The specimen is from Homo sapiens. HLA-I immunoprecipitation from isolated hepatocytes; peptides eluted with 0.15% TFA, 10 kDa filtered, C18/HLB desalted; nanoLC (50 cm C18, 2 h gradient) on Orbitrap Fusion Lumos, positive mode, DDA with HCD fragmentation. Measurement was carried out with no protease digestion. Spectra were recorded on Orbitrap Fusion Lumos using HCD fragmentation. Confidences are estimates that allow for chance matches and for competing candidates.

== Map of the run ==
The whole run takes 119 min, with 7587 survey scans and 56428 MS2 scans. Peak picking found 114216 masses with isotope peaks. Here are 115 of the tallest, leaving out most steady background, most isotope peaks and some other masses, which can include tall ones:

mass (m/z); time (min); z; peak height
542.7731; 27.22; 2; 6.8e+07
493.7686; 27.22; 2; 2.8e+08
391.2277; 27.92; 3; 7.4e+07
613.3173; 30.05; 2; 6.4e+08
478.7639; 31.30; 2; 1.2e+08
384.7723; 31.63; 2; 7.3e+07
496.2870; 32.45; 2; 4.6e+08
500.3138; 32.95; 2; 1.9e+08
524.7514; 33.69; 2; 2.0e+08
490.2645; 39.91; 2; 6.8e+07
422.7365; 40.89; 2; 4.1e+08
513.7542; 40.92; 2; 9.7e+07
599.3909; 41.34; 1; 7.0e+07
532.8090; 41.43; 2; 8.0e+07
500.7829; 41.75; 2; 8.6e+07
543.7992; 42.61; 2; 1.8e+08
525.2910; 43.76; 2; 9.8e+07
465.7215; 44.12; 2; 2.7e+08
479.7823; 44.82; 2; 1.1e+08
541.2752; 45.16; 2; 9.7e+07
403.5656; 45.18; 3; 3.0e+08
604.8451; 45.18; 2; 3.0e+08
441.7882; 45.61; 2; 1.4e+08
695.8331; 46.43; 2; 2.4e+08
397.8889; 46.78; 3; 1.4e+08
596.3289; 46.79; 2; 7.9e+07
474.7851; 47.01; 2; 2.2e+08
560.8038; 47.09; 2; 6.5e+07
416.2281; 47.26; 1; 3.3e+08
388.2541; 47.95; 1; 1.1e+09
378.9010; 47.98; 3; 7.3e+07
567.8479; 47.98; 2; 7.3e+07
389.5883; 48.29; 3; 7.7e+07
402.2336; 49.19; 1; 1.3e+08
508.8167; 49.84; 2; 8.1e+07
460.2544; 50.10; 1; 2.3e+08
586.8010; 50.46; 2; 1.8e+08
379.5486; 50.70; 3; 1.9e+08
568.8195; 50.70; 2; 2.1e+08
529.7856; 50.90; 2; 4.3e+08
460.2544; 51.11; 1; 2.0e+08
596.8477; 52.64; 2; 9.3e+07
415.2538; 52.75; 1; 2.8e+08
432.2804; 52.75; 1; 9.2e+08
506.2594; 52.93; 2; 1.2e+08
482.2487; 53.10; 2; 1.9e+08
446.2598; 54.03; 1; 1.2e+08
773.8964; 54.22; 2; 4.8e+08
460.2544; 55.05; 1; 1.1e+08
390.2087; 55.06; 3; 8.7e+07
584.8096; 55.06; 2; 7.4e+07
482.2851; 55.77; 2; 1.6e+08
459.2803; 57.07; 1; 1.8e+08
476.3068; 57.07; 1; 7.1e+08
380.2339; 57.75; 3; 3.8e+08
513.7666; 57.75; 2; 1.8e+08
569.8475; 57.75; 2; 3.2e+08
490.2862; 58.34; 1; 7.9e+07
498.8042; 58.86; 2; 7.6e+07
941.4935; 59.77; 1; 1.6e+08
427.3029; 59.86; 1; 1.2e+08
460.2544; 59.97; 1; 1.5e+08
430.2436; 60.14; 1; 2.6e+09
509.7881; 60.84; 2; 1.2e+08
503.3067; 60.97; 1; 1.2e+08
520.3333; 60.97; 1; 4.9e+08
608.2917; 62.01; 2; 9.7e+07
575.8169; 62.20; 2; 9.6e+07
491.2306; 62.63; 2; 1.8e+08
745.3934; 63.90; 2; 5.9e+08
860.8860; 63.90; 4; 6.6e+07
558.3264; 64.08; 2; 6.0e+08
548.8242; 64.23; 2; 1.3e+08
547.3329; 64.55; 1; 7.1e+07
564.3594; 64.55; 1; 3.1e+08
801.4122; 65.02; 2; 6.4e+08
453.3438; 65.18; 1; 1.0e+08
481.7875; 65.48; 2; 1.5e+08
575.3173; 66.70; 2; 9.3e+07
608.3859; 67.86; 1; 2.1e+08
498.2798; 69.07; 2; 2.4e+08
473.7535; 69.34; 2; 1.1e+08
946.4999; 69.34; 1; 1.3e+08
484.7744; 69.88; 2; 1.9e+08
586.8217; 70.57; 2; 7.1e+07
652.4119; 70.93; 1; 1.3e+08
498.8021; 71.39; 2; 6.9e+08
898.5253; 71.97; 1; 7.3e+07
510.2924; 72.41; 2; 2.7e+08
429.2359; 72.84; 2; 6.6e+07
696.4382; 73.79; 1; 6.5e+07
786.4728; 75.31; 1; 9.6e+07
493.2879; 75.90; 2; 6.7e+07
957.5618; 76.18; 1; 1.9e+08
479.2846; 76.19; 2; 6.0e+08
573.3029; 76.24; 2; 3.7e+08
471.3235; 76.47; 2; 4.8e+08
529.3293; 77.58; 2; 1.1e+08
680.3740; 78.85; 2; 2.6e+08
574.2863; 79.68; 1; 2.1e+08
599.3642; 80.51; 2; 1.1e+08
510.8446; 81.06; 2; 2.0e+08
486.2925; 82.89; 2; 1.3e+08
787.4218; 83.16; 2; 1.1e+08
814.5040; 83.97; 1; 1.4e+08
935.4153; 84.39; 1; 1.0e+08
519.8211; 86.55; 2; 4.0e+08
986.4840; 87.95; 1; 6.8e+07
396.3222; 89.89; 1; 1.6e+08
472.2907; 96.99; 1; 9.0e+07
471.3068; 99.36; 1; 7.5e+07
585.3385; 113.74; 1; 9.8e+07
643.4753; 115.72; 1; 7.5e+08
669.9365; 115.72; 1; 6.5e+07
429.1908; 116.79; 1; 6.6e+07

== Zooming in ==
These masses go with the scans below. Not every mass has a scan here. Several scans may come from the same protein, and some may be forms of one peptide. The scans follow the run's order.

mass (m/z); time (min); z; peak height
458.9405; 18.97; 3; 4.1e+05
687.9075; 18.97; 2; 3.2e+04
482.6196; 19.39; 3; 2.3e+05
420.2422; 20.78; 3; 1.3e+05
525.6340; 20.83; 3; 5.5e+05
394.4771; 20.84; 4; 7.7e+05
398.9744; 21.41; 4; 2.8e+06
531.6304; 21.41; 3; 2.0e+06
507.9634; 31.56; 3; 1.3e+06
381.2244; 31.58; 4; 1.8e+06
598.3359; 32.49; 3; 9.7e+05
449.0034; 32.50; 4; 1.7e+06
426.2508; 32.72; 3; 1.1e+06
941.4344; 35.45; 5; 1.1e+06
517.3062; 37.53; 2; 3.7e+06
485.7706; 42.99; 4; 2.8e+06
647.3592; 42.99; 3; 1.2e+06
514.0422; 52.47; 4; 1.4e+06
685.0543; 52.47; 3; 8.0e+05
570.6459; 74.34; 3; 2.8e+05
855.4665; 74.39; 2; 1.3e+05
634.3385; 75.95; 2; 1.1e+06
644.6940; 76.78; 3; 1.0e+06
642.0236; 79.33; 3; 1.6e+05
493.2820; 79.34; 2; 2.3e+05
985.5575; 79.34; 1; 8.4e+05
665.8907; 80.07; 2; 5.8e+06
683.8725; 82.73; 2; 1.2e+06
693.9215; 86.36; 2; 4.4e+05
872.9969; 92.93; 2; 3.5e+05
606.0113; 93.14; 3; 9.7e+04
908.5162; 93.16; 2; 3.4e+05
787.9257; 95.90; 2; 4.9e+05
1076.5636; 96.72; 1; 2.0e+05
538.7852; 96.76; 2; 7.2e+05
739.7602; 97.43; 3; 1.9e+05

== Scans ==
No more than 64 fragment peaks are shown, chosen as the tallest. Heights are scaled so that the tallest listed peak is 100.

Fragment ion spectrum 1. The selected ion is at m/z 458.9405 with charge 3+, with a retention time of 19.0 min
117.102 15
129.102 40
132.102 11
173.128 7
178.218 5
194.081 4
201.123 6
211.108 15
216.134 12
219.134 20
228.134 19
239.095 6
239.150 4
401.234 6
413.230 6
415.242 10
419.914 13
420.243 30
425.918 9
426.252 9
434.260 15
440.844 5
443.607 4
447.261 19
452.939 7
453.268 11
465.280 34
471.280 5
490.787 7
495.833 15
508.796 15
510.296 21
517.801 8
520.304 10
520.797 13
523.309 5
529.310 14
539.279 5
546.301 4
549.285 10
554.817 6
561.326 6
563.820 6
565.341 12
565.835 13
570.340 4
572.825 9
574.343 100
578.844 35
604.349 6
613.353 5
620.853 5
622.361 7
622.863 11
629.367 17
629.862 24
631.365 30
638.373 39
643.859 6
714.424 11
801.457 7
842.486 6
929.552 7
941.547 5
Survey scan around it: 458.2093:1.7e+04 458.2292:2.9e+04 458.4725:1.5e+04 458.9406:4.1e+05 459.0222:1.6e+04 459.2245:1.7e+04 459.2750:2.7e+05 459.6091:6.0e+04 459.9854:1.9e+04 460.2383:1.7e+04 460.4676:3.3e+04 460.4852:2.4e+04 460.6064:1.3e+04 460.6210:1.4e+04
Top hit: VQKSRKVDSKSL (99%)
From: Carbamoyl-phosphate synthase [ammonia], mitochondrial (CPS1, P31327)
Interpreted peaks: y1 132.10 | y2-18 201.12 | b2-17 211.11 | KS internal 216.13 | y2 219.13 | b2 228.13 | y11^3+ 425.92 | y11^3+ isotope 426.25 | y4 434.26 | prec-18^3+ 452.94 | prec-17^3+ 453.27 | b8^2+ 471.28 | y9^2+ 510.30 | y5 549.29 | y10-18^2+ 565.34 | y10-17^2+ 565.84 | y10^2+ 574.34 | b10^2+ 578.84 | b11-18^2+ 613.35 | b11^2+ 622.36 | b11^2+ isotope 622.86 | y11-18^2+ 629.37 | y11-17^2+ 629.86 | y11^2+ 638.37 | b8 941.55

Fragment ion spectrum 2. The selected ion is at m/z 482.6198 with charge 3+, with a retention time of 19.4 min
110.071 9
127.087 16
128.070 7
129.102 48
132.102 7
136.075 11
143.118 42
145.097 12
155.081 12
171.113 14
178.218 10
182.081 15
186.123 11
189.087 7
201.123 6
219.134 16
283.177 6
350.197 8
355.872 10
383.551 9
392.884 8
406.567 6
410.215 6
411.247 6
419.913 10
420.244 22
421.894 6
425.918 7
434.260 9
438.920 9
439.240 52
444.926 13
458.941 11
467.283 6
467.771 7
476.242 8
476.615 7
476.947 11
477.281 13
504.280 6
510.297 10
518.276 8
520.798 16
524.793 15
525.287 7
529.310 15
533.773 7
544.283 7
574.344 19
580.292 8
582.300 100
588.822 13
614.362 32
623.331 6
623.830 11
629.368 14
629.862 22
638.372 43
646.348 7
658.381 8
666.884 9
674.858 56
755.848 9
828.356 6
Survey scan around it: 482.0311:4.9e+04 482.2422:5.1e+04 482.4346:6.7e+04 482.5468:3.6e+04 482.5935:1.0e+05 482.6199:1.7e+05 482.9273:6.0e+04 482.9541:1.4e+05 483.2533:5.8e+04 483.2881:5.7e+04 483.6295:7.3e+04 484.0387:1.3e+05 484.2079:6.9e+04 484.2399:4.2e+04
Relative to scan 1, the neutral mass is about 71.04 Da heavier. Shared peaks include scan 1's y1, y2, y4, y9^2+, y10^2+, y11^2+ and y11^3+. Moved by the same mass, divided by the ion's charge: that scan's b10^2+ to 614.36 (b11^2+ here).
Top hit: AVQKSRKVDSKSL (99%)
From: Carbamoyl-phosphate synthase [ammonia], mitochondrial (CPS1, P31327)
Interpreted peaks: y1 132.10 | a2 143.12 | b2 171.11 | y2-18 201.12 | y2 219.13 | y11^3+ 425.92 | y4 434.26 | y12^3+ 458.94 | prec-18^3+ 476.62 | prec-17^3+ 476.95 | prec-17^3+ isotope 477.28 | y9^2+ 510.30 | y10^2+ 574.34 | b11^2+ 614.36 | y11-18^2+ 629.37 | y11-17^2+ 629.86 | y11^2+ 638.37

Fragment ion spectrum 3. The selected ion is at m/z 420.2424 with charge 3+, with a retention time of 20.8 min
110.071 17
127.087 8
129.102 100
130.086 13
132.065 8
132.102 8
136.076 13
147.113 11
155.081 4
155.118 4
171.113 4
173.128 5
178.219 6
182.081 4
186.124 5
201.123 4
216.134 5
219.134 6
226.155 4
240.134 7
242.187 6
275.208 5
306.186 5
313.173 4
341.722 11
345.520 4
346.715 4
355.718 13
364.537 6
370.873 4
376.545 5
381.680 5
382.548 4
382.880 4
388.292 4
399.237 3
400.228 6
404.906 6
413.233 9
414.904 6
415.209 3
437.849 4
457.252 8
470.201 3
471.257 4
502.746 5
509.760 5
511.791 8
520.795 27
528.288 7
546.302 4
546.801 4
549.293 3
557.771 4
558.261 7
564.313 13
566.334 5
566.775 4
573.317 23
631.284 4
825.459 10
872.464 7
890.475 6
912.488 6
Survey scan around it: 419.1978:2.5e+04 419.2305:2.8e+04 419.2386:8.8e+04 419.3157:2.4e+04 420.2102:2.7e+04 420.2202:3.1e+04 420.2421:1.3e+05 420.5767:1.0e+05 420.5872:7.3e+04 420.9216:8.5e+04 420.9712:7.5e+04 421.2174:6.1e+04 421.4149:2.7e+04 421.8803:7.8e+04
Compared with scan 1, this peptide measures about 116.09 Da lighter. The peaks in common include scan 1's y1, y2 and y5. Shifted by that mass, divided by the ion's charge: that scan's b8 to 825.46 (b7 here), b8^2+ to 413.23 (b7^2+ here), b10^2+ to 520.80 (b9^2+ here), b11^2+ to 564.31 (b10^2+ here).
Top hit: [Gln->pyro-Glu]-QKSRKVDSKSL (99%)
From: Carbamoyl-phosphate synthase [ammonia], mitochondrial (CPS1, P31327)
Interpreted peaks: y1 132.10 | b3-18^2+ 155.08 | y2-18 201.12 | y2 219.13 | b2 240.13 | b5^2+ 306.19 | b6-18^2+ 346.72 | b6^2+ 355.72 | b7^2+ 413.23 | b9-18^2+ 511.79 | b9^2+ 520.80 | y5 549.29 | b10^2+ 564.31 | b7 825.46 | b8 912.49

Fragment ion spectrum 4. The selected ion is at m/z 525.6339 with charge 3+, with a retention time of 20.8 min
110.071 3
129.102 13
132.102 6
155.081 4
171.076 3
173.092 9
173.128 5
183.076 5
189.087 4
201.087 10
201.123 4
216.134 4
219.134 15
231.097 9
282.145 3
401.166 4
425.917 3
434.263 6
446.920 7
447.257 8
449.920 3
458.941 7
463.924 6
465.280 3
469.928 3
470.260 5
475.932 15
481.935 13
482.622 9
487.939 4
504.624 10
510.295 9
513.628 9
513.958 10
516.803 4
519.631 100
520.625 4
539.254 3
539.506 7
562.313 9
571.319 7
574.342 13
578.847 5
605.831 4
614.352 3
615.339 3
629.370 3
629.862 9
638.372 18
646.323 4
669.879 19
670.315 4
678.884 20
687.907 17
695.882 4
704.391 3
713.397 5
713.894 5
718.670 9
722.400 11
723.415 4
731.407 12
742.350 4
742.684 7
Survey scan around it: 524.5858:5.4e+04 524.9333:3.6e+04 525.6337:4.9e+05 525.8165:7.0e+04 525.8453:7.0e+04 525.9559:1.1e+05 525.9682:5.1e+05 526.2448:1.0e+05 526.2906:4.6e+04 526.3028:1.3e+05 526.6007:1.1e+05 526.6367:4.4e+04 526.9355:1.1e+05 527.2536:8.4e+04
Compared with scan 2, the neutral mass is about 129.04 Da heavier. The peaks in common include scan 2's y1, y2, y4, y9^2+, y10^2+, y11^2+, y11^3+ and y12^3+. Shifted by that mass, divided by the ion's charge: scan 2's b11^2+ to 678.88 (b12^2+ here).
Top hit: EAVQKSRKVDSKSL (99%)
From: Carbamoyl-phosphate synthase [ammonia], mitochondrial (CPS1, P31327)
Interpreted peaks: y1 132.10 | a2 173.09 | b2-18 183.08 | b2 201.09 | y2-18 201.12 | KS internal 216.13 | y2 219.13 | b3-18 282.15 | y11^3+ 425.92 | y4 434.26 | y12^3+ 458.94 | y13^3+ 482.62 | y9^2+ 510.30 | prec-18^3+ 519.63 | b10-18^2+ 562.31 | b10^2+ 571.32 | y10^2+ 574.34 | b11-18^2+ 605.83 | y11-18^2+ 629.37 | y11-17^2+ 629.86 | y11^2+ 638.37 | b12-18^2+ 669.88 | b12^2+ 678.88 | y12^2+ 687.91 | b13-18^2+ 713.40 | b13-18^2+ isotope 713.89 | b13^2+ 722.40

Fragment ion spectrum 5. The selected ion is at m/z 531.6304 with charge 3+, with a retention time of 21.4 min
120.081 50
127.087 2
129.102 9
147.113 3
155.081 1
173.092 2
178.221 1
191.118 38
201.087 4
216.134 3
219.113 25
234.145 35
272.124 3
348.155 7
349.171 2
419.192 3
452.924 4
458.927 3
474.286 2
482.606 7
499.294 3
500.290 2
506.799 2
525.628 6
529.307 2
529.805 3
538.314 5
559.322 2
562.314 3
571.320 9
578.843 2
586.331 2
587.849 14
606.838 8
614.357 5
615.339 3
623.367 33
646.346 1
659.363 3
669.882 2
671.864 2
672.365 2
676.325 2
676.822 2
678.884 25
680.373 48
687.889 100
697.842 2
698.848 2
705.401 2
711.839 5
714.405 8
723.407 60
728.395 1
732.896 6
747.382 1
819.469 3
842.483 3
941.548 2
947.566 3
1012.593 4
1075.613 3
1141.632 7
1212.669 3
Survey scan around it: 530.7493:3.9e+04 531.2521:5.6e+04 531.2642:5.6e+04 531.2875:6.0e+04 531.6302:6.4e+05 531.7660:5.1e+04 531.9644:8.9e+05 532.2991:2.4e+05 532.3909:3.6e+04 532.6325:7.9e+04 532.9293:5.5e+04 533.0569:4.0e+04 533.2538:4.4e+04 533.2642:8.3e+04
Top hit: FAEAVQKSRKVDSK (99%)
From: Carbamoyl-phosphate synthase [ammonia], mitochondrial (CPS1, P31327)
Interpreted peaks: imm(F) 120.08 | y1-18 129.10 | y1 147.11 | AE-28 internal 173.09 | a2 191.12 | AE internal 201.09 | y2-18 216.13 | b2 219.11 | y2 234.15 | AEA internal 272.12 | b3 348.16 | y3 349.17 | b4 419.19 | y12^3+ 458.93 | y8^2+ 474.29 | y13^3+ 482.61 | QKSR internal 500.29 | prec-18^3+ 525.63 | y9-18^2+ 529.31 | y9-17^2+ 529.81 | y9^2+ 538.31 | y10-18^2+ 578.84 | y10^2+ 587.85 | y11^2+ 623.37 | b12-17^2+ 671.86 | b12-17^2+ isotope 672.37 | y12-18^2+ 678.88 | b12^2+ 680.37 | y12^2+ 687.89 | y13-18^2+ 714.41 | y13^2+ 723.41 | y7 819.47 | y8 947.57 | y9 1075.61

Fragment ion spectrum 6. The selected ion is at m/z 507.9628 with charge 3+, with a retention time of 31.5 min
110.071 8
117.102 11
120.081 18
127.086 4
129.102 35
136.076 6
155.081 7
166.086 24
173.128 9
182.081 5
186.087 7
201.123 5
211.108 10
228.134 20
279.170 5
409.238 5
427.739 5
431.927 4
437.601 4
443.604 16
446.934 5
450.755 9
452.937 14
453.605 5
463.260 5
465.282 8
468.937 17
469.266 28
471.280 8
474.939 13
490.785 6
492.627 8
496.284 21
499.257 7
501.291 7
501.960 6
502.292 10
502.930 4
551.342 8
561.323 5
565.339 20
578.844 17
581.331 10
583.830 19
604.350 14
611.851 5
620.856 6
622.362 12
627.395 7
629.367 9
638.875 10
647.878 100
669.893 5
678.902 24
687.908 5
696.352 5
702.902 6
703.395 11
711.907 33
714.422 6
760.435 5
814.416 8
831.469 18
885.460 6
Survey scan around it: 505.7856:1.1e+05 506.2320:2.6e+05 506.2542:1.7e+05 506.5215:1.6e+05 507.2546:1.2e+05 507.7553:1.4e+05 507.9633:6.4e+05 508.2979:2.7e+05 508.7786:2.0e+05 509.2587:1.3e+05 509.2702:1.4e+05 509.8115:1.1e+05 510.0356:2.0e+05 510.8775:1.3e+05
Relative to scan 1, the neutral mass is about 147.07 Da heavier. Recurring here: that scan's b2, b8^2+, b10^2+ and b11^2+. Moved by the same mass, divided by the ion's charge: that scan's y1 to 279.17 (y2 here), y4 to 581.33 (y5 here), y5 to 696.35 (y6 here), y9^2+ to 583.83 (y10^2+ here), y10^2+ to 647.88 (y11^2+ here).
Top hit: VQKSRKVDSKSLF (99%)
From: Carbamoyl-phosphate synthase [ammonia], mitochondrial (CPS1, P31327)
Interpreted peaks: imm(F) 120.08 | y1 166.09 | SL-28 internal 173.13 | SL internal 201.12 | b2-17 211.11 | b2 228.13 | y2 279.17 | b8^2+ 471.28 | y12^3+ 474.94 | prec-18^3+ 501.96 | prec-17^3+ 502.29 | b10^2+ 578.84 | y5 581.33 | y10^2+ 583.83 | b11^2+ 622.36 | y11-18^2+ 638.88 | y11^2+ 647.88 | b12-18^2+ 669.89 | b12^2+ 678.90 | y6 696.35 | y12-18^2+ 702.90 | y12-17^2+ 703.40 | y12^2+ 711.91

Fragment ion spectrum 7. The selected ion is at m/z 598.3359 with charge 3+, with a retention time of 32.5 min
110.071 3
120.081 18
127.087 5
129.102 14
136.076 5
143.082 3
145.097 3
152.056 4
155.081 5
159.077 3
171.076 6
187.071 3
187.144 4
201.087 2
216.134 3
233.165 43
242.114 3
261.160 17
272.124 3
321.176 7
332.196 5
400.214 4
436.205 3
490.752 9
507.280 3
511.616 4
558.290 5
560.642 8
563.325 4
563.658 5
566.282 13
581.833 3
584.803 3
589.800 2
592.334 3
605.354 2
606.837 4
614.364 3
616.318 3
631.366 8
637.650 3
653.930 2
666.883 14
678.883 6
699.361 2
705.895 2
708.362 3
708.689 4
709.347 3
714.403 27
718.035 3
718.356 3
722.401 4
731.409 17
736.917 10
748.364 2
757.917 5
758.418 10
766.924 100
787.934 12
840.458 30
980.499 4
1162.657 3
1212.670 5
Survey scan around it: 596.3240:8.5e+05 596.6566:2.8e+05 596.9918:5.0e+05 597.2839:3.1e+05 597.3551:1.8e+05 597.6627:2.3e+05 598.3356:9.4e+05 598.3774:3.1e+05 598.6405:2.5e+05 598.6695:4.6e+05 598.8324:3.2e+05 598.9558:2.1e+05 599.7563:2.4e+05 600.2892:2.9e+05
Top hit: LFAEAVQKSRKVDSKS (99%)
From: Carbamoyl-phosphate synthase [ammonia], mitochondrial (CPS1, P31327)
Interpreted peaks: imm(F) 120.08 | AE internal 201.09 | y2-18 216.13 | a2 233.17 | b2 261.16 | AEA internal 272.12 | y3 321.18 | b3 332.20 | y4 436.21 | y14^3+ 511.62 | y15^3+ 560.64 | y10^2+ 581.83 | prec-18^3+ 592.33 | y11^2+ 631.37 | y12^2+ 666.88 | y13-18^2+ 722.40 | y13^2+ 731.41 | b13^2+ 736.92 | y14-18^2+ 757.92 | y14-17^2+ 758.42 | y14^2+ 766.92 | y15^2+ 840.46 | y10 1162.66

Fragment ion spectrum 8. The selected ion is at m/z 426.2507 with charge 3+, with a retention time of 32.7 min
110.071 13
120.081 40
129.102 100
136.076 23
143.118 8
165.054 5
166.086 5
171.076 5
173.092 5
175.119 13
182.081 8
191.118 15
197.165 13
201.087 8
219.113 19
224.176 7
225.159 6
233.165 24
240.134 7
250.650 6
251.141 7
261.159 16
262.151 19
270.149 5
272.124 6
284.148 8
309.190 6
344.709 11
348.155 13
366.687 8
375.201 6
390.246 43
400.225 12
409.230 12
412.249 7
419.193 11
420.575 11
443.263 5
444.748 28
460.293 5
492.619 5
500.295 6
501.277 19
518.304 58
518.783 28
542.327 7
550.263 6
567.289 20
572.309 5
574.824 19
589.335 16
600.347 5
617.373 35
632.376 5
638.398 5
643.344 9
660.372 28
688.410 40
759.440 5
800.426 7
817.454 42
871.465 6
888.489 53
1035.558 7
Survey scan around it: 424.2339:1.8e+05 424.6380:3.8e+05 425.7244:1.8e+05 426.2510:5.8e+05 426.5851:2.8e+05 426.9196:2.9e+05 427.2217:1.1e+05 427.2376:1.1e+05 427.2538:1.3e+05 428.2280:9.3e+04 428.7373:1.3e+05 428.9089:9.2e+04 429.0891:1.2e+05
Top hit: KLFAEAVQKSR (99%)
From: Carbamoyl-phosphate synthase [ammonia], mitochondrial (CPS1, P31327)
Interpreted peaks: imm(F) 120.08 | AE-28 internal 173.09 | y1 175.12 | FA-28 internal 191.12 | AE internal 201.09 | FA internal 219.11 | b2-18 224.18 | b2-17 225.16 | LF-28 internal 233.17 | y4-18^2+ 250.65 | y4-17^2+ 251.14 | LF internal 261.16 | y2 262.15 | AEA internal 272.12 | y5^2+ 309.19 | y6^2+ 344.71 | FAE internal 348.16 | y3 390.25 | y7-18^2+ 400.23 | y7^2+ 409.23 | FAEA internal 419.19 | prec-17^3+ 420.58 | b4-17 443.26 | y8^2+ 444.75 | b4 460.29 | y4-18 500.30 | y4-17 501.28 | y4 518.30 | b5-17 572.31 | y10^2+ 574.82 | b5 589.34 | y5-17 600.35 | y5 617.37 | a6 632.38 | b6-17 643.34 | b6 660.37 | y6 688.41 | b7 759.44 | y7-17 800.43 | y7 817.45 | y8-17 871.47 | y8 888.49 | y9 1035.56

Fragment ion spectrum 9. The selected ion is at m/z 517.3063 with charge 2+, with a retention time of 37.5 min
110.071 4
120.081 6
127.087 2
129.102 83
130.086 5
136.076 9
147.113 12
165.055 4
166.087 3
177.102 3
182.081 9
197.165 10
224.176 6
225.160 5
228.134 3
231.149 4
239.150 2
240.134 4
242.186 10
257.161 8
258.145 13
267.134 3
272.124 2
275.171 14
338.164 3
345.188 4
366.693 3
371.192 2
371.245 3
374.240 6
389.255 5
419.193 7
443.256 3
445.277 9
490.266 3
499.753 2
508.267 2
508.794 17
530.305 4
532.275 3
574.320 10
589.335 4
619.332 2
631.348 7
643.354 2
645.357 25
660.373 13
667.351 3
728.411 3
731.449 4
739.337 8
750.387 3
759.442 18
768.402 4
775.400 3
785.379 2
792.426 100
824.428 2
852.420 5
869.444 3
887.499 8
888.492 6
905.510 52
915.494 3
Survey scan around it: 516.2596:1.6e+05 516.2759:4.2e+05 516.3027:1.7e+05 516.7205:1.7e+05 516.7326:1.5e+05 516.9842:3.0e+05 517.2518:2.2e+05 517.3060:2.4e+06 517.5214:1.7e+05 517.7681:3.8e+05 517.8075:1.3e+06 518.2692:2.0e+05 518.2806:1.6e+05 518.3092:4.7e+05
Against scan 8, this peptide measures about 243.13 Da lighter. Recurring here: that scan's b5, b6 and b7. Moved by the same mass: scan 8's y3 to 147.11 (y1 here), y4 to 275.17 (y2 here), y5 to 374.24 (y3 here), y6 to 445.28 (y4 here), y7 to 574.32 (y5 here).
Top hit: KLFAEAVQK (99%)
From: Carbamoyl-phosphate synthase [ammonia], mitochondrial (CPS1, P31327)
Interpreted peaks: imm(F) 120.08 | y1-18 129.10 | y1-17 130.09 | y1 147.11 | b2-18 224.18 | b2-17 225.16 | VQ internal 228.13 | b2 242.19 | y2-18 257.16 | y2-17 258.15 | AEA internal 272.12 | y2 275.17 | AEAV internal 371.19 | b3-18 371.25 | y3 374.24 | b3 389.26 | FAEA internal 419.19 | y4 445.28 | prec-17^2+ 508.79 | y5 574.32 | b5 589.34 | y6 645.36 | b6 660.37 | a7 731.45 | b7 759.44 | y7-17 775.40 | y7 792.43 | b8 887.50 | y8-17 888.49 | y8 905.51

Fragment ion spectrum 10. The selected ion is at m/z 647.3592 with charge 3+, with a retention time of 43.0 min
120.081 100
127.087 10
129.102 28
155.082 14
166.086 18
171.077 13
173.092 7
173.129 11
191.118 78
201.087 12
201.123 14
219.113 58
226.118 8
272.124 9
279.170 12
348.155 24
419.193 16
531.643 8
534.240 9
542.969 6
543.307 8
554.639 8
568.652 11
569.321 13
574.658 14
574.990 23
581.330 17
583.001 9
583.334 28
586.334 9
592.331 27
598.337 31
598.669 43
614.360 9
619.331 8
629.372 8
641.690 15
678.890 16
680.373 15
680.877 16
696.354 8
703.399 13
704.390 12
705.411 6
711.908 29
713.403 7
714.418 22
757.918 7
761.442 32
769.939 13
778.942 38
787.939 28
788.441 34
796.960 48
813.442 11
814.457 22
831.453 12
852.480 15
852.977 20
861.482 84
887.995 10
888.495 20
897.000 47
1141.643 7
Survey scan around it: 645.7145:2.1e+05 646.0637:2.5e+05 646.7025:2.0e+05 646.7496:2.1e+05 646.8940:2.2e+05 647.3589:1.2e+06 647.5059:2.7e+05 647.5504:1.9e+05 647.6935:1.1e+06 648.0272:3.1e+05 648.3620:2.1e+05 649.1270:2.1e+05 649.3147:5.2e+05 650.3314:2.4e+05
Relative to scan 5, this peptide measures about 347.19 Da heavier. The peaks in common include that scan's b2, b3, b4 and b12^2+. Shifted by that mass, divided by the ion's charge: that scan's y2 to 581.33 (y5 here), y3 to 696.35 (y6 here), y9^2+ to 711.91 (y12^2+ here), y10^2+ to 761.44 (y13^2+ here), y11^2+ to 796.96 (y14^2+ here).
Top hit: FAEAVQKSRKVDSKSLF (99%)
From: Carbamoyl-phosphate synthase [ammonia], mitochondrial (CPS1, P31327)
Interpreted peaks: imm(F) 120.08 | y1 166.09 | AE-28 internal 173.09 | SL-28 internal 173.13 | a2 191.12 | AE internal 201.09 | SL internal 201.12 | b2 219.11 | AEA internal 272.12 | y2 279.17 | b3 348.16 | b4 419.19 | y14^3+ 531.64 | y15^3+ 574.66 | y15^3+ isotope 574.99 | y5 581.33 | y16^3+ 598.34 | y16^3+ isotope 598.67 | prec-17^3+ 641.69 | b12^2+ 680.37 | b12^2+ isotope 680.88 | y6 696.35 | y12-17^2+ 703.40 | y12^2+ 711.91 | y13^2+ 761.44 | b14^2+ 787.94 | y14-17^2+ 788.44 | y14^2+ 796.96 | b15^2+ 831.45 | y15-18^2+ 852.48 | y15-18^2+ isotope 852.98 | y15^2+ 861.48 | b16^2+ 888.00 | b16^2+ isotope 888.50 | y16^2+ 897.00

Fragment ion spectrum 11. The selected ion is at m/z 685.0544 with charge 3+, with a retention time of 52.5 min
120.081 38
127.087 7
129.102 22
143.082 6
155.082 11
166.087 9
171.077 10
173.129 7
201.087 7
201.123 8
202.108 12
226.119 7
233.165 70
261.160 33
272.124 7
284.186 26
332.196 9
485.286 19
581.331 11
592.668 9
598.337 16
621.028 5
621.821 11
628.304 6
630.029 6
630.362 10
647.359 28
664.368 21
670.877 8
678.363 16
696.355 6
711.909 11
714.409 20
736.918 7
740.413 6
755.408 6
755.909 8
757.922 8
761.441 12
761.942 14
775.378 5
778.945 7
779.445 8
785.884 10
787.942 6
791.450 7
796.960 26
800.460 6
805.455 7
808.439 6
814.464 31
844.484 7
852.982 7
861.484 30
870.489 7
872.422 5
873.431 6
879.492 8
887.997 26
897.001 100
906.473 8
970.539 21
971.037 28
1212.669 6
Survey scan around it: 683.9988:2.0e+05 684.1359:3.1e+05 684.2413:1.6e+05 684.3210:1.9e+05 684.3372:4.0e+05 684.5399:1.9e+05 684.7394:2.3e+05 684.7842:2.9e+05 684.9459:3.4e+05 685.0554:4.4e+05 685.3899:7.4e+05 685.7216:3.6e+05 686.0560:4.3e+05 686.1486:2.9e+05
Relative to scan 10, the neutral mass is about 113.09 Da heavier. The peaks in common include scan 10's y5, y6, y12^2+, y13^2+, y14^2+, y15^2+, y16^2+ and y16^3+. Moved by the same mass, divided by the ion's charge: scan 10's b2 to 332.20 (b3 here), b12^2+ to 736.92 (b13^2+ here), b14^2+ to 844.48 (b15^2+ here), b15^2+ to 888.00 (b16^2+ here).
Top hit: LFAEAVQKSRKVDSKSLF (99%)
From: Carbamoyl-phosphate synthase [ammonia], mitochondrial (CPS1, P31327)
Interpreted peaks: imm(F) 120.08 | y1 166.09 | SL-28 internal 173.13 | AE internal 201.09 | SL internal 201.12 | a2 233.17 | b2 261.16 | AEA internal 272.12 | b3 332.20 | y5 581.33 | y16^3+ 598.34 | y17^3+ 647.36 | y6 696.36 | y12^2+ 711.91 | b13^2+ 736.92 | y13^2+ 761.44 | y13^2+ isotope 761.94 | y14^2+ 796.96 | b15^2+ 844.48 | y15^2+ 861.48 | b16-17^2+ 879.49 | b16^2+ 888.00 | y16^2+ 897.00 | y17^2+ 970.54 | y17^2+ isotope 971.04

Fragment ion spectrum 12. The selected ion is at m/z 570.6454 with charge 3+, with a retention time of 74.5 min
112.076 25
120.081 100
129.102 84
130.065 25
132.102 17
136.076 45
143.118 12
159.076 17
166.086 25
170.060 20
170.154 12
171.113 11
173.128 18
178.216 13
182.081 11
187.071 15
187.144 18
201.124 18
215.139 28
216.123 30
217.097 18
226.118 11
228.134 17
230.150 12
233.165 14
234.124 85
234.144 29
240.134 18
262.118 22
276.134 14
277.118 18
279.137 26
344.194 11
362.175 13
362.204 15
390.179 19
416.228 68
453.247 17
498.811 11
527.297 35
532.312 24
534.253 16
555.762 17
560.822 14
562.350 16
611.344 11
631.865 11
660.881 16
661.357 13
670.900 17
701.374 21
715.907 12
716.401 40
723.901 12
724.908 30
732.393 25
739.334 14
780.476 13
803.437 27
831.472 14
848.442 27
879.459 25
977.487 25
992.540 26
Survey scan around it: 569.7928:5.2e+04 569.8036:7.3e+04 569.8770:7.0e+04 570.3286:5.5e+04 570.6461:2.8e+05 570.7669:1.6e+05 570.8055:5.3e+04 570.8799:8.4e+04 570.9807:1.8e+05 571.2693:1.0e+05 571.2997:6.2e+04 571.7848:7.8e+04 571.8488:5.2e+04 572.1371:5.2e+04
Top hit: NFQVTKLFAEAVQKS (99%)
From: Carbamoyl-phosphate synthase [ammonia], mitochondrial (CPS1, P31327)
Interpreted peaks: imm(F) 120.08 | a2 234.12 | y2 234.14 | b2 262.12 | y3-18 344.19 | y3 362.20 | b3 390.18 | y5 532.31 | y10^2+ 560.82 | y11^2+ 611.34 | y12^2+ 660.88 | y6 661.36 | y13-18^2+ 715.91 | y13-17^2+ 716.40 | y13^2+ 724.91 | y7 732.39 | b7 831.47 | y8 879.46 | y9 992.54

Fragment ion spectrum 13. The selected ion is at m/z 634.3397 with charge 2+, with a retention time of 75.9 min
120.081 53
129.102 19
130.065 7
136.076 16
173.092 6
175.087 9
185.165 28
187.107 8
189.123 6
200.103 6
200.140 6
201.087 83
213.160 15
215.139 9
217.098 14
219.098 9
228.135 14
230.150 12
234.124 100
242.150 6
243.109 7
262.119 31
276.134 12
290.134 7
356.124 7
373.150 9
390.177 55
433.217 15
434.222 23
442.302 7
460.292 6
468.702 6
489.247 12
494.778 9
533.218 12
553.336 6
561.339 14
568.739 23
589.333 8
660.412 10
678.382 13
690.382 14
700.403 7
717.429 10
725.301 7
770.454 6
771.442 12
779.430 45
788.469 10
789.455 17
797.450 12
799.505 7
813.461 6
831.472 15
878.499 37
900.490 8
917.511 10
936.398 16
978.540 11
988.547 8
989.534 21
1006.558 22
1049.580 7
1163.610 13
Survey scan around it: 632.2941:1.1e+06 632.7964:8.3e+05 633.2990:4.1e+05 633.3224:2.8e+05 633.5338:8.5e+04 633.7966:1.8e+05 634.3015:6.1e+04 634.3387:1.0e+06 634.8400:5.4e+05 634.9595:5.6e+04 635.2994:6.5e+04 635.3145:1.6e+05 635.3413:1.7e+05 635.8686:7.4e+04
Against scan 12, this peptide measures about 442.25 Da lighter. The peaks in common include scan 12's b2, b3 and b7.
Top hit: NFQVTKLFAEA (99%)
From: Carbamoyl-phosphate synthase [ammonia], mitochondrial (CPS1, P31327)
Interpreted peaks: imm(F) 120.08 | QV-28 internal 200.14 | y2-18 201.09 | y2 219.10 | QV internal 228.14 | TK internal 230.15 | a2 234.12 | b2 262.12 | FQ internal 276.13 | y3 290.13 | b3-17 373.15 | b3 390.18 | VTKL internal 442.30 | KLFA internal 460.29 | b4 489.25 | y9-18^2+ 494.78 | y6 678.38 | y7 779.43 | b7-18 813.46 | b7 831.47 | y8 878.50 | b8 978.54 | y9-18 988.55 | y9-17 989.53 | y9 1006.56 | b9 1049.58

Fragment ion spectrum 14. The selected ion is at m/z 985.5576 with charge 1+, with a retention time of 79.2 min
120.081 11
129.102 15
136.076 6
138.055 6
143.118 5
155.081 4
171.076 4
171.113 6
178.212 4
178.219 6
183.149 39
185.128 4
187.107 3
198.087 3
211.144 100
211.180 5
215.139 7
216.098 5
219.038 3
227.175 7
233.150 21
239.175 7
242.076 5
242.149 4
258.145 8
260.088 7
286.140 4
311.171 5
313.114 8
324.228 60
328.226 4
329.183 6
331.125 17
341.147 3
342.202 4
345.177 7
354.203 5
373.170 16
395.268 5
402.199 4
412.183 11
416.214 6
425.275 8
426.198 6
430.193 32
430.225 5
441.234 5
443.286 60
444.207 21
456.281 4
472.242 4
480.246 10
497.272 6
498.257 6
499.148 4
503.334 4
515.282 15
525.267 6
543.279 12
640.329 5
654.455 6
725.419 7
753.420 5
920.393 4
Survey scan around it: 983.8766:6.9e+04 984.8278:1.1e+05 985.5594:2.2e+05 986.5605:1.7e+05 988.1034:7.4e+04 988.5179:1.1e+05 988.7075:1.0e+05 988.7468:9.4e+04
Top hit: AVDSGIPLLT (95%)
From: Carbamoyl-phosphate synthase [ammonia], mitochondrial (CPS1, P31327)
Interpreted peaks: a2 143.12 | b2 171.11 | y2-18 215.14 | y2 233.15 | DSG-18 internal 242.08 | a3 258.15 | DSG internal 260.09 | b3 286.14 | IPL internal 324.23 | y3-18 328.23 | a4 345.18 | b4 373.17 | a5 402.20 | b5-18 412.18 | y4-18 425.28 | b5 430.19 | y4 443.29 | a6 515.28 | b6-18 525.27 | b6 543.28 | b7 640.33 | a8 725.42 | b8 753.42

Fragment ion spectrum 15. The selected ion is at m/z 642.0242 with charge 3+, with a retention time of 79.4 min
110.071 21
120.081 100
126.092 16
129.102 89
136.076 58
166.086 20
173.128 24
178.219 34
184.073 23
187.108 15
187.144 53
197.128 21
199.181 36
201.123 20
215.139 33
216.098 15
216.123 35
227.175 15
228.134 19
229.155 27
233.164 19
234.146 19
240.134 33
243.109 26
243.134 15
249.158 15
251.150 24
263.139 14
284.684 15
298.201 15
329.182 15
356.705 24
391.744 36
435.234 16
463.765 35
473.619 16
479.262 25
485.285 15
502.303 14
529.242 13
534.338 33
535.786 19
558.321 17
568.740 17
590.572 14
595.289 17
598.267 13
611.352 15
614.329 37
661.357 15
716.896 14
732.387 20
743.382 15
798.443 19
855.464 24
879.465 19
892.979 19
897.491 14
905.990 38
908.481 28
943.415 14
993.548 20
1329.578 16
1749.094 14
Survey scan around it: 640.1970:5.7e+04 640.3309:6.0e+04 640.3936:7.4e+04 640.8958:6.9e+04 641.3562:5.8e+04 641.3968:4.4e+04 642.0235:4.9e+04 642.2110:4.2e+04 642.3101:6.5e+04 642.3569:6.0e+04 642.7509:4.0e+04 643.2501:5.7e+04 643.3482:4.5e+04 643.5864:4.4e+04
Relative to scan 12, the neutral mass is about 214.14 Da heavier. Recurring here: that scan's y2, y6, y7, y8 and y11^2+.
Top hit: LTNFQVTKLFAEAVQKS (99%)
From: Carbamoyl-phosphate synthase [ammonia], mitochondrial (CPS1, P31327)
Interpreted peaks: imm(F) 120.08 | a2 187.14 | b2-18 197.13 | b2 215.14 | y2 234.15 | b3 329.18 | y11^2+ 611.35 | y6 661.36 | y7 732.39 | y14^2+ 798.44 | y15^2+ 855.46 | y8 879.47 | y16^2+ 905.99

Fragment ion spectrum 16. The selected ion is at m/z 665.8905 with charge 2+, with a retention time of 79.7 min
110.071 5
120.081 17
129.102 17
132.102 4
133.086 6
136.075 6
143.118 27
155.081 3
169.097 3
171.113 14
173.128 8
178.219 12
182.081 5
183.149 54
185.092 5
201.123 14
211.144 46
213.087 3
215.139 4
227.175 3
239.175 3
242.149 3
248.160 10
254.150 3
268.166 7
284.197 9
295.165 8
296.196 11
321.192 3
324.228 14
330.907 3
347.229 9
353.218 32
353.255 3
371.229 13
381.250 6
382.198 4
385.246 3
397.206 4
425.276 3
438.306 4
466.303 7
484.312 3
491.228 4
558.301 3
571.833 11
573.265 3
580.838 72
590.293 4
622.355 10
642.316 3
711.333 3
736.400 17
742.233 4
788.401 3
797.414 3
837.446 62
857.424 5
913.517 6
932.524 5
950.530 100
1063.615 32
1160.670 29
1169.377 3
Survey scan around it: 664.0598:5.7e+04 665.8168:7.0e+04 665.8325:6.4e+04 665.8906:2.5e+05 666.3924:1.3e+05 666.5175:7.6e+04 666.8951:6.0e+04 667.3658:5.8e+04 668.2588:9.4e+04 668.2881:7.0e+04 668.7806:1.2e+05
Top hit: GIPLLTNFQVTK (99%)
From: Carbamoyl-phosphate synthase [ammonia], mitochondrial (CPS1, P31327)
Interpreted peaks: imm(F) 120.08 | y1-18 129.10 | a2 143.12 | b2 171.11 | VT-28 internal 173.13 | IP-28 internal 183.15 | VT internal 201.12 | IP internal 211.14 | LT internal 215.14 | LL internal 227.18 | y2 248.16 | b3 268.17 | IPL internal 324.23 | y3 347.23 | a4 353.26 | b4 381.25 | PLLT internal 425.28 | TNFQ internal 491.23 | y10-18^2+ 571.83 | y10^2+ 580.84 | y5 622.36 | y6 736.40 | y7 837.45 | y8-18 932.52 | y8 950.53 | y9 1063.62 | y10 1160.67

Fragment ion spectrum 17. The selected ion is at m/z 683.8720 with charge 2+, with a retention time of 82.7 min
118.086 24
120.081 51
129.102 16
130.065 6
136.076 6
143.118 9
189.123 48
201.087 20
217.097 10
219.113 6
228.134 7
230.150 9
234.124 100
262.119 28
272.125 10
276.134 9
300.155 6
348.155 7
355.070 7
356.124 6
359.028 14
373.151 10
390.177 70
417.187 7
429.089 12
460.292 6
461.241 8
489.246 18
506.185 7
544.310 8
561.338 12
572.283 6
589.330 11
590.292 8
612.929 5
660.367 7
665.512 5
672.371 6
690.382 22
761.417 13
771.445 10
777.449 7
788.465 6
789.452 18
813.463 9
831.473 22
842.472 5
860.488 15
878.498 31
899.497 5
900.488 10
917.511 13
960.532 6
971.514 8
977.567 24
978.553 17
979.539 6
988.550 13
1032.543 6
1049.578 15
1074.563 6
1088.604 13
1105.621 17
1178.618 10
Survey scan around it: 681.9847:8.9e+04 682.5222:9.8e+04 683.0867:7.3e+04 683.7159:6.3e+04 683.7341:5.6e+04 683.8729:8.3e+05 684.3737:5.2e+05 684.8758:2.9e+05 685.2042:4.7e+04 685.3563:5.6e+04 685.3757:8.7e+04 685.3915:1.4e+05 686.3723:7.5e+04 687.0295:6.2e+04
Compared with scan 13, the neutral mass is about 99.06 Da heavier. Recurring here: scan 13's b2, b3, b4, b7 and b9. Shifted by that mass: scan 13's y6 to 777.45 (y7 here), y7 to 878.50 (y8 here), y8 to 977.57 (y9 here), y9 to 1105.62 (y10 here).
Top hit: NFQVTKLFAEAV (99%)
From: Carbamoyl-phosphate synthase [ammonia], mitochondrial (CPS1, P31327)
Interpreted peaks: y1 118.09 | imm(F) 120.08 | y2 189.12 | AE internal 201.09 | FA internal 219.11 | QV internal 228.13 | TK internal 230.15 | a2 234.12 | b2 262.12 | AEA internal 272.13 | FQ internal 276.13 | y3-18 300.16 | FAE internal 348.16 | b3-17 373.15 | b3 390.18 | KLFA internal 460.29 | LFAE internal 461.24 | b4 489.25 | y10-18^2+ 544.31 | b5-18 572.28 | b5 590.29 | y7 777.45 | b7-18 813.46 | b7 831.47 | y8-18 860.49 | y8 878.50 | b8-18 960.53 | y9 977.57 | b9-17 1032.54 | b9 1049.58 | y10-17 1088.60 | y10 1105.62 | b10 1178.62

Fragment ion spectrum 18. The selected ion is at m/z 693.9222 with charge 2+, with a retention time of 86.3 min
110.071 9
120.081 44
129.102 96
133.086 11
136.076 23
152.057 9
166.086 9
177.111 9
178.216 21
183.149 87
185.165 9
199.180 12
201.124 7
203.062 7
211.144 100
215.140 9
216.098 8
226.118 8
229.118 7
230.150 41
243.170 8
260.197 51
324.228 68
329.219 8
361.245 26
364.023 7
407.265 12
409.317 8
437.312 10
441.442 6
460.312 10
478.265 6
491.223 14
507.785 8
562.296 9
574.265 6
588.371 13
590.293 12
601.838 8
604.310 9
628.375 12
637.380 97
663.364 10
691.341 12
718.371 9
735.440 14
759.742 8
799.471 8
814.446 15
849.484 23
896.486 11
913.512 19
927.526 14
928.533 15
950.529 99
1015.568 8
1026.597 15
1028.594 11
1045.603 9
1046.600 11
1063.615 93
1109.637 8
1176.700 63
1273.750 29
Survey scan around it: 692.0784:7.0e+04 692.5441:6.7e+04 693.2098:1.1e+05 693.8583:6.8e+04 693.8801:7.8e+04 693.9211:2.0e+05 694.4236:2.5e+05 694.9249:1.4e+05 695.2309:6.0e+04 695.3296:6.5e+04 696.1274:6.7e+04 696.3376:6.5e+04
Top hit: IPLLTNFQVTKL (99%)
From: Carbamoyl-phosphate synthase [ammonia], mitochondrial (CPS1, P31327)
Interpreted peaks: imm(F) 120.08 | a2 183.15 | VT internal 201.12 | b2 211.14 | LT internal 215.14 | TN internal 216.10 | TK internal 230.15 | y2-17 243.17 | y2 260.20 | b3 324.23 | VTK internal 329.22 | y3 361.25 | a4 409.32 | b4 437.31 | y4 460.31 | TNFQ internal 491.22 | y5 588.37 | b11^2+ 628.38 | y11^2+ 637.38 | y6 735.44 | b7 799.47 | y7 849.48 | b8 927.53 | b8 isotope 928.53 | y8 950.53 | b9 1026.60 | y9-18 1045.60 | y9-18 isotope 1046.60 | y9 1063.62 | b10-18 1109.64 | y10 1176.70 | y11 1273.75

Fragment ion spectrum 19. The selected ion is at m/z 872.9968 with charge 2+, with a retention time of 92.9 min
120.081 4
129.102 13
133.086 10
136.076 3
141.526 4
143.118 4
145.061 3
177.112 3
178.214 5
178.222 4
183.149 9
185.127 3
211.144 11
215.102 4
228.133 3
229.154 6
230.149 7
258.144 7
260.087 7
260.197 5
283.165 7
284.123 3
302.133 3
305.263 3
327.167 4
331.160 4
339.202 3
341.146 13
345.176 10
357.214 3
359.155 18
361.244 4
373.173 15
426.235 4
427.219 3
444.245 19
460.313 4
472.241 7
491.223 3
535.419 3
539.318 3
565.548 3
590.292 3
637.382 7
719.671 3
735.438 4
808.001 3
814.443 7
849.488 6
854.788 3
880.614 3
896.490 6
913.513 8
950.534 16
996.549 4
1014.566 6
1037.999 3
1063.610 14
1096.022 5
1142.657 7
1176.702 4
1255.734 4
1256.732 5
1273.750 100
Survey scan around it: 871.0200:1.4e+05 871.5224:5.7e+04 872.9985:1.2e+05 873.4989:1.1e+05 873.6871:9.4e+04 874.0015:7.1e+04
Compared with scan 18, this peptide measures about 358.15 Da heavier. Shared peaks include scan 18's y4, y6, y7, y8, y9, y10, y11 and y11^2+.
Top hit: VDSGIPLLTNFQVTKL (99%)
From: Carbamoyl-phosphate synthase [ammonia], mitochondrial (CPS1, P31327)
Interpreted peaks: imm(F) 120.08 | SG internal 145.06 | IP-28 internal 183.15 | IP internal 211.14 | b2 215.10 | QV internal 228.13 | TK internal 230.15 | SGI internal 258.14 | DSG internal 260.09 | y2 260.20 | b3-18 284.12 | b3 302.13 | a4 331.16 | b4-18 341.15 | b4 359.16 | y3 361.24 | DSGI internal 373.17 | a5 444.25 | y4 460.31 | b5 472.24 | TNFQ internal 491.22 | PLLTN internal 539.32 | y11^2+ 637.38 | y6 735.44 | y7 849.49 | y8 950.53 | y9 1063.61 | y10 1176.70 | y11-18 1255.73 | y11-17 1256.73 | y11 1273.75

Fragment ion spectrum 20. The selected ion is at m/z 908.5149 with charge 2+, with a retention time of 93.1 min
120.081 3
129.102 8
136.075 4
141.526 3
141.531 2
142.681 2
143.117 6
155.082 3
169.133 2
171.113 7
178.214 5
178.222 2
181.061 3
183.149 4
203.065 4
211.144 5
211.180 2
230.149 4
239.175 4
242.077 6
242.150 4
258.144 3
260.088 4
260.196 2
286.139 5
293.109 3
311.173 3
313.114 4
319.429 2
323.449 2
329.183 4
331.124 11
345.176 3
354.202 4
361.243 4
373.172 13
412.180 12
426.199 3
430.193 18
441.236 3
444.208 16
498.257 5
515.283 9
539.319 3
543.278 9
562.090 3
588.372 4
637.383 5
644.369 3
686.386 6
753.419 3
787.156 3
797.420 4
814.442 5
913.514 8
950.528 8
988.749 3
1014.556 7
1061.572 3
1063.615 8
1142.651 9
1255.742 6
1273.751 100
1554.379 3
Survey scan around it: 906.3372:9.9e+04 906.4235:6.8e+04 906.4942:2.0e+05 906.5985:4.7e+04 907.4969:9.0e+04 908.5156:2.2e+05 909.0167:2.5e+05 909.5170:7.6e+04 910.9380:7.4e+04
Relative to scan 19, this peptide measures about 71.04 Da heavier. Recurring here: that scan's y2, y3, y8, y9, y11 and y11^2+. Moved by the same mass: that scan's b2 to 286.14 (b3 here), b3 to 373.17 (b4 here), b4 to 430.19 (b5 here), b5 to 543.28 (b6 here).
Top hit: AVDSGIPLLTNFQVTKL (99%)
From: Carbamoyl-phosphate synthase [ammonia], mitochondrial (CPS1, P31327)
Interpreted peaks: imm(F) 120.08 | a2 143.12 | b2 171.11 | IP-28 internal 183.15 | DS internal 203.07 | IP internal 211.14 | TK internal 230.15 | DSG-18 internal 242.08 | a3 258.14 | DSG internal 260.09 | y2 260.20 | b3 286.14 | LTN-18 internal 311.17 | LTN internal 329.18 | a4 345.18 | y3 361.24 | b4 373.17 | b5-18 412.18 | b5 430.19 | a6 515.28 | PLLTN internal 539.32 | b6 543.28 | y5 588.37 | y11^2+ 637.38 | PLLTNF internal 686.39 | b8 753.42 | y8 950.53 | y9 1063.62 | y11-18 1255.74 | y11 1273.75

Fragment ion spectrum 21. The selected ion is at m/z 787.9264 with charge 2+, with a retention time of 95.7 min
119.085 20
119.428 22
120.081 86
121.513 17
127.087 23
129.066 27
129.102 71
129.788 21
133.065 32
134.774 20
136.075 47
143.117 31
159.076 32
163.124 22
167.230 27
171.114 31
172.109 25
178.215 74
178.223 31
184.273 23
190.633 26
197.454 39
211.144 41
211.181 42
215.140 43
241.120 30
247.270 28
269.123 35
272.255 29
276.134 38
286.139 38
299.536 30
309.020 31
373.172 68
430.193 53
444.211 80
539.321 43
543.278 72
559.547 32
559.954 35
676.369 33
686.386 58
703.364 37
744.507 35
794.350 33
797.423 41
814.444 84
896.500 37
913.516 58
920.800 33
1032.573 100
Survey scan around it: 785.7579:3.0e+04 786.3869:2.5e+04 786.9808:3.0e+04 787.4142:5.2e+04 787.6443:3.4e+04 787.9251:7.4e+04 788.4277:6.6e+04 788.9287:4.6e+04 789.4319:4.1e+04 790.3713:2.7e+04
Against scan 20, this peptide measures about 241.18 Da lighter. Shared peaks include that scan's b2, b3, b4, b5 and b6. Moved by the same mass: scan 20's y11 to 1032.57 (y9 here).
Top hit: AVDSGIPLLTNFQVT (90%)
From: Carbamoyl-phosphate synthase [ammonia], mitochondrial (CPS1, P31327)
Interpreted peaks: imm(F) 120.08 | a2 143.12 | b2 171.11 | b3 286.14 | b4 373.17 | b5 430.19 | PLLTN internal 539.32 | b6 543.28 | PLLTNF internal 686.39 | y9 1032.57

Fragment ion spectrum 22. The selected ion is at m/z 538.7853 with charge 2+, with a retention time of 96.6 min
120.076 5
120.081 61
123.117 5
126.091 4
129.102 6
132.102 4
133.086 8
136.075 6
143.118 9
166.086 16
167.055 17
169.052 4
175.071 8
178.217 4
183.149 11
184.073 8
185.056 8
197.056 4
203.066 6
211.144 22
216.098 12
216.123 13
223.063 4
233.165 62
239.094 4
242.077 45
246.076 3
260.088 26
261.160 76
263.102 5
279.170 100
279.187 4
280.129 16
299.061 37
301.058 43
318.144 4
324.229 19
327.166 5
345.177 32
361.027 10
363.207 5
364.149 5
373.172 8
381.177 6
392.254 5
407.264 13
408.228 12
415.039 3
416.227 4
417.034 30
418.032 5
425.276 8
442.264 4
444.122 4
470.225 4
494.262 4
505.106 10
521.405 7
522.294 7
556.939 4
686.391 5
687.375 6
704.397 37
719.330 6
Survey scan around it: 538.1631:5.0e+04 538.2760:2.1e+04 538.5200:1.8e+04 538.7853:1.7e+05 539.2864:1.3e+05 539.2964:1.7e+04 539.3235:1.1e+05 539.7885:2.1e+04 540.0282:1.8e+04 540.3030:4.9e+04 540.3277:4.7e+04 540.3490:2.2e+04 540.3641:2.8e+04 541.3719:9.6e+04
Top hit: DSGIPLLTNF (99%)
From: Carbamoyl-phosphate synthase [ammonia], mitochondrial (CPS1, P31327)
Interpreted peaks: imm(F) 120.08 | y1 166.09 | a2 175.07 | b2-18 185.06 | b2 203.07 | b3-18 242.08 | b3 260.09 | y2-17 263.10 | y2 280.13 | IPL internal 324.23 | a4 345.18 | y3-17 364.15 | b4 373.17 | y3 381.18 | PLLT internal 425.28 | LLTN internal 442.26 | b5 470.23 | y4 494.26 | y6-18 686.39 | y6-17 687.38 | y6 704.40

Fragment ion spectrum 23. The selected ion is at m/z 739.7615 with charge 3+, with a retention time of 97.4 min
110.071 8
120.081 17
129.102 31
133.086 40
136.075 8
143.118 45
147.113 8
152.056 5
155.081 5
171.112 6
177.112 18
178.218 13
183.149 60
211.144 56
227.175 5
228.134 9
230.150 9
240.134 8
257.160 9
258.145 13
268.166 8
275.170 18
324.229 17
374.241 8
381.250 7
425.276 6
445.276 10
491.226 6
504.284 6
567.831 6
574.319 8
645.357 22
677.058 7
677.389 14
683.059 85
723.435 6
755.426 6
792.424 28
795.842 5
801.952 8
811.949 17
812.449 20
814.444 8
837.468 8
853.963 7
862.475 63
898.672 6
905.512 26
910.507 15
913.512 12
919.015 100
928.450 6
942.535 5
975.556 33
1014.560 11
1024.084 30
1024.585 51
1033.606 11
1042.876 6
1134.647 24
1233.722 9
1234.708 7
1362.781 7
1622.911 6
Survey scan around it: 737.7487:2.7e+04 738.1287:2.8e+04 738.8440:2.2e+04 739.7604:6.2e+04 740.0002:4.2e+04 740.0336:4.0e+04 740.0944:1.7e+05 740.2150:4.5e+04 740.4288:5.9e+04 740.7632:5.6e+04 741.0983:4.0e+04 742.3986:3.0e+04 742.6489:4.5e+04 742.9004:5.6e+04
Against scan 16, the neutral mass is about 886.50 Da heavier. Recurring here: that scan's b2, b3 and b4. Shifted by that mass, divided by the ion's charge: that scan's y2 to 1134.65 (y10 here), y3 to 1233.72 (y11 here), y10^2+ to 1024.08 (y18^2+ here).
Top hit: GIPLLTNFQVTKLFAEAVQK (99%)
From: Carbamoyl-phosphate synthase [ammonia], mitochondrial (CPS1, P31327)
Interpreted peaks: imm(F) 120.08 | y1-18 129.10 | a2 143.12 | y1 147.11 | b2 171.11 | IP-28 internal 183.15 | IP internal 211.14 | LL internal 227.18 | QV internal 228.13 | TK internal 230.15 | y2-18 257.16 | y2-17 258.15 | b3 268.17 | y2 275.17 | IPL internal 324.23 | y3 374.24 | b4 381.25 | PLLT internal 425.28 | y4 445.28 | TNFQ internal 491.23 | y10^2+ 567.83 | y5 574.32 | y6 645.36 | y18^3+ 683.06 | y7 792.42 | y14^2+ 811.95 | y14^2+ isotope 812.45 | y15-17^2+ 853.96 | y15^2+ 862.48 | y8 905.51 | y16-17^2+ 910.51 | b17-18^2+ 913.51 | y16^2+ 919.02 | y17^2+ 975.56 | y18^2+ 1024.08 | y18^2+ isotope 1024.59 | y9 1033.61 | y10 1134.65 | y11 1233.72

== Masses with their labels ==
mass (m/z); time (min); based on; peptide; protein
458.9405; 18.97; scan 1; VQKSRKVDSKSL; CPS1
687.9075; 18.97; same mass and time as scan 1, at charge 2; VQKSRKVDSKSL; CPS1
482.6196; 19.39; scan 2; AVQKSRKVDSKSL; CPS1
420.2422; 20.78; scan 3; [Gln->pyro-Glu]-QKSRKVDSKSL; CPS1
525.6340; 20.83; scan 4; EAVQKSRKVDSKSL; CPS1
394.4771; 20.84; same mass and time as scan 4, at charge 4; EAVQKSRKVDSKSL; CPS1
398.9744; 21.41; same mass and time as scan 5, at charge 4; FAEAVQKSRKVDSK; CPS1
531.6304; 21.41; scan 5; FAEAVQKSRKVDSK; CPS1
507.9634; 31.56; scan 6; VQKSRKVDSKSLF; CPS1
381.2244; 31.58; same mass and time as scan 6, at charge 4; VQKSRKVDSKSLF; CPS1
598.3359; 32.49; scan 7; LFAEAVQKSRKVDSKS; CPS1
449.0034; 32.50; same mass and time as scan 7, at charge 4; LFAEAVQKSRKVDSKS; CPS1
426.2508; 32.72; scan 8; KLFAEAVQKSR; CPS1
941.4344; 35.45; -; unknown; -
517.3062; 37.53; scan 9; KLFAEAVQK; CPS1
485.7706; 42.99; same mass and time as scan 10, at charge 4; FAEAVQKSRKVDSKSLF; CPS1
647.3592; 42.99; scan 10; FAEAVQKSRKVDSKSLF; CPS1
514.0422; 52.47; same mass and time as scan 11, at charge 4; LFAEAVQKSRKVDSKSLF; CPS1
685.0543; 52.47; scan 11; LFAEAVQKSRKVDSKSLF; CPS1
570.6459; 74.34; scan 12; NFQVTKLFAEAVQKS; CPS1
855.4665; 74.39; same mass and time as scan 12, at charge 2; NFQVTKLFAEAVQKS; CPS1
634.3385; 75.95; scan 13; NFQVTKLFAEA; CPS1
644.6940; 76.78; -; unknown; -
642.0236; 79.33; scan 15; LTNFQVTKLFAEAVQKS; CPS1
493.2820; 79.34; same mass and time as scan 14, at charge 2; AVDSGIPLLT; CPS1
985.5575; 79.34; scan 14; AVDSGIPLLT; CPS1
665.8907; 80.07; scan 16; GIPLLTNFQVTK; CPS1
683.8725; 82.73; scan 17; NFQVTKLFAEAV; CPS1
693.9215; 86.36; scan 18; IPLLTNFQVTKL; CPS1
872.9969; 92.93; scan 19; VDSGIPLLTNFQVTKL; CPS1
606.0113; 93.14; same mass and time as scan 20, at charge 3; AVDSGIPLLTNFQVTKL; CPS1
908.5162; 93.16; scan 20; AVDSGIPLLTNFQVTKL; CPS1
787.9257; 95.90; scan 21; AVDSGIPLLTNFQVT; CPS1
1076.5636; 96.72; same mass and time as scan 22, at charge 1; DSGIPLLTNF; CPS1
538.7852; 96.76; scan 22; DSGIPLLTNF; CPS1
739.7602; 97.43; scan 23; GIPLLTNFQVTKLFAEAVQK; CPS1

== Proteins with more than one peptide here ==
- Scans 1, 2, 3, 4, 5, 6, 7, 8, 9, 10, 11, 12, 13, 14, 15, 16, 17, 18, 19, 20, 21, 22 and 23: 23 peptides of Carbamoyl-phosphate synthase [ammonia], mitochondrial (CPS1, P31327). These scans cover residues 1456-1489 of its 1500 residues.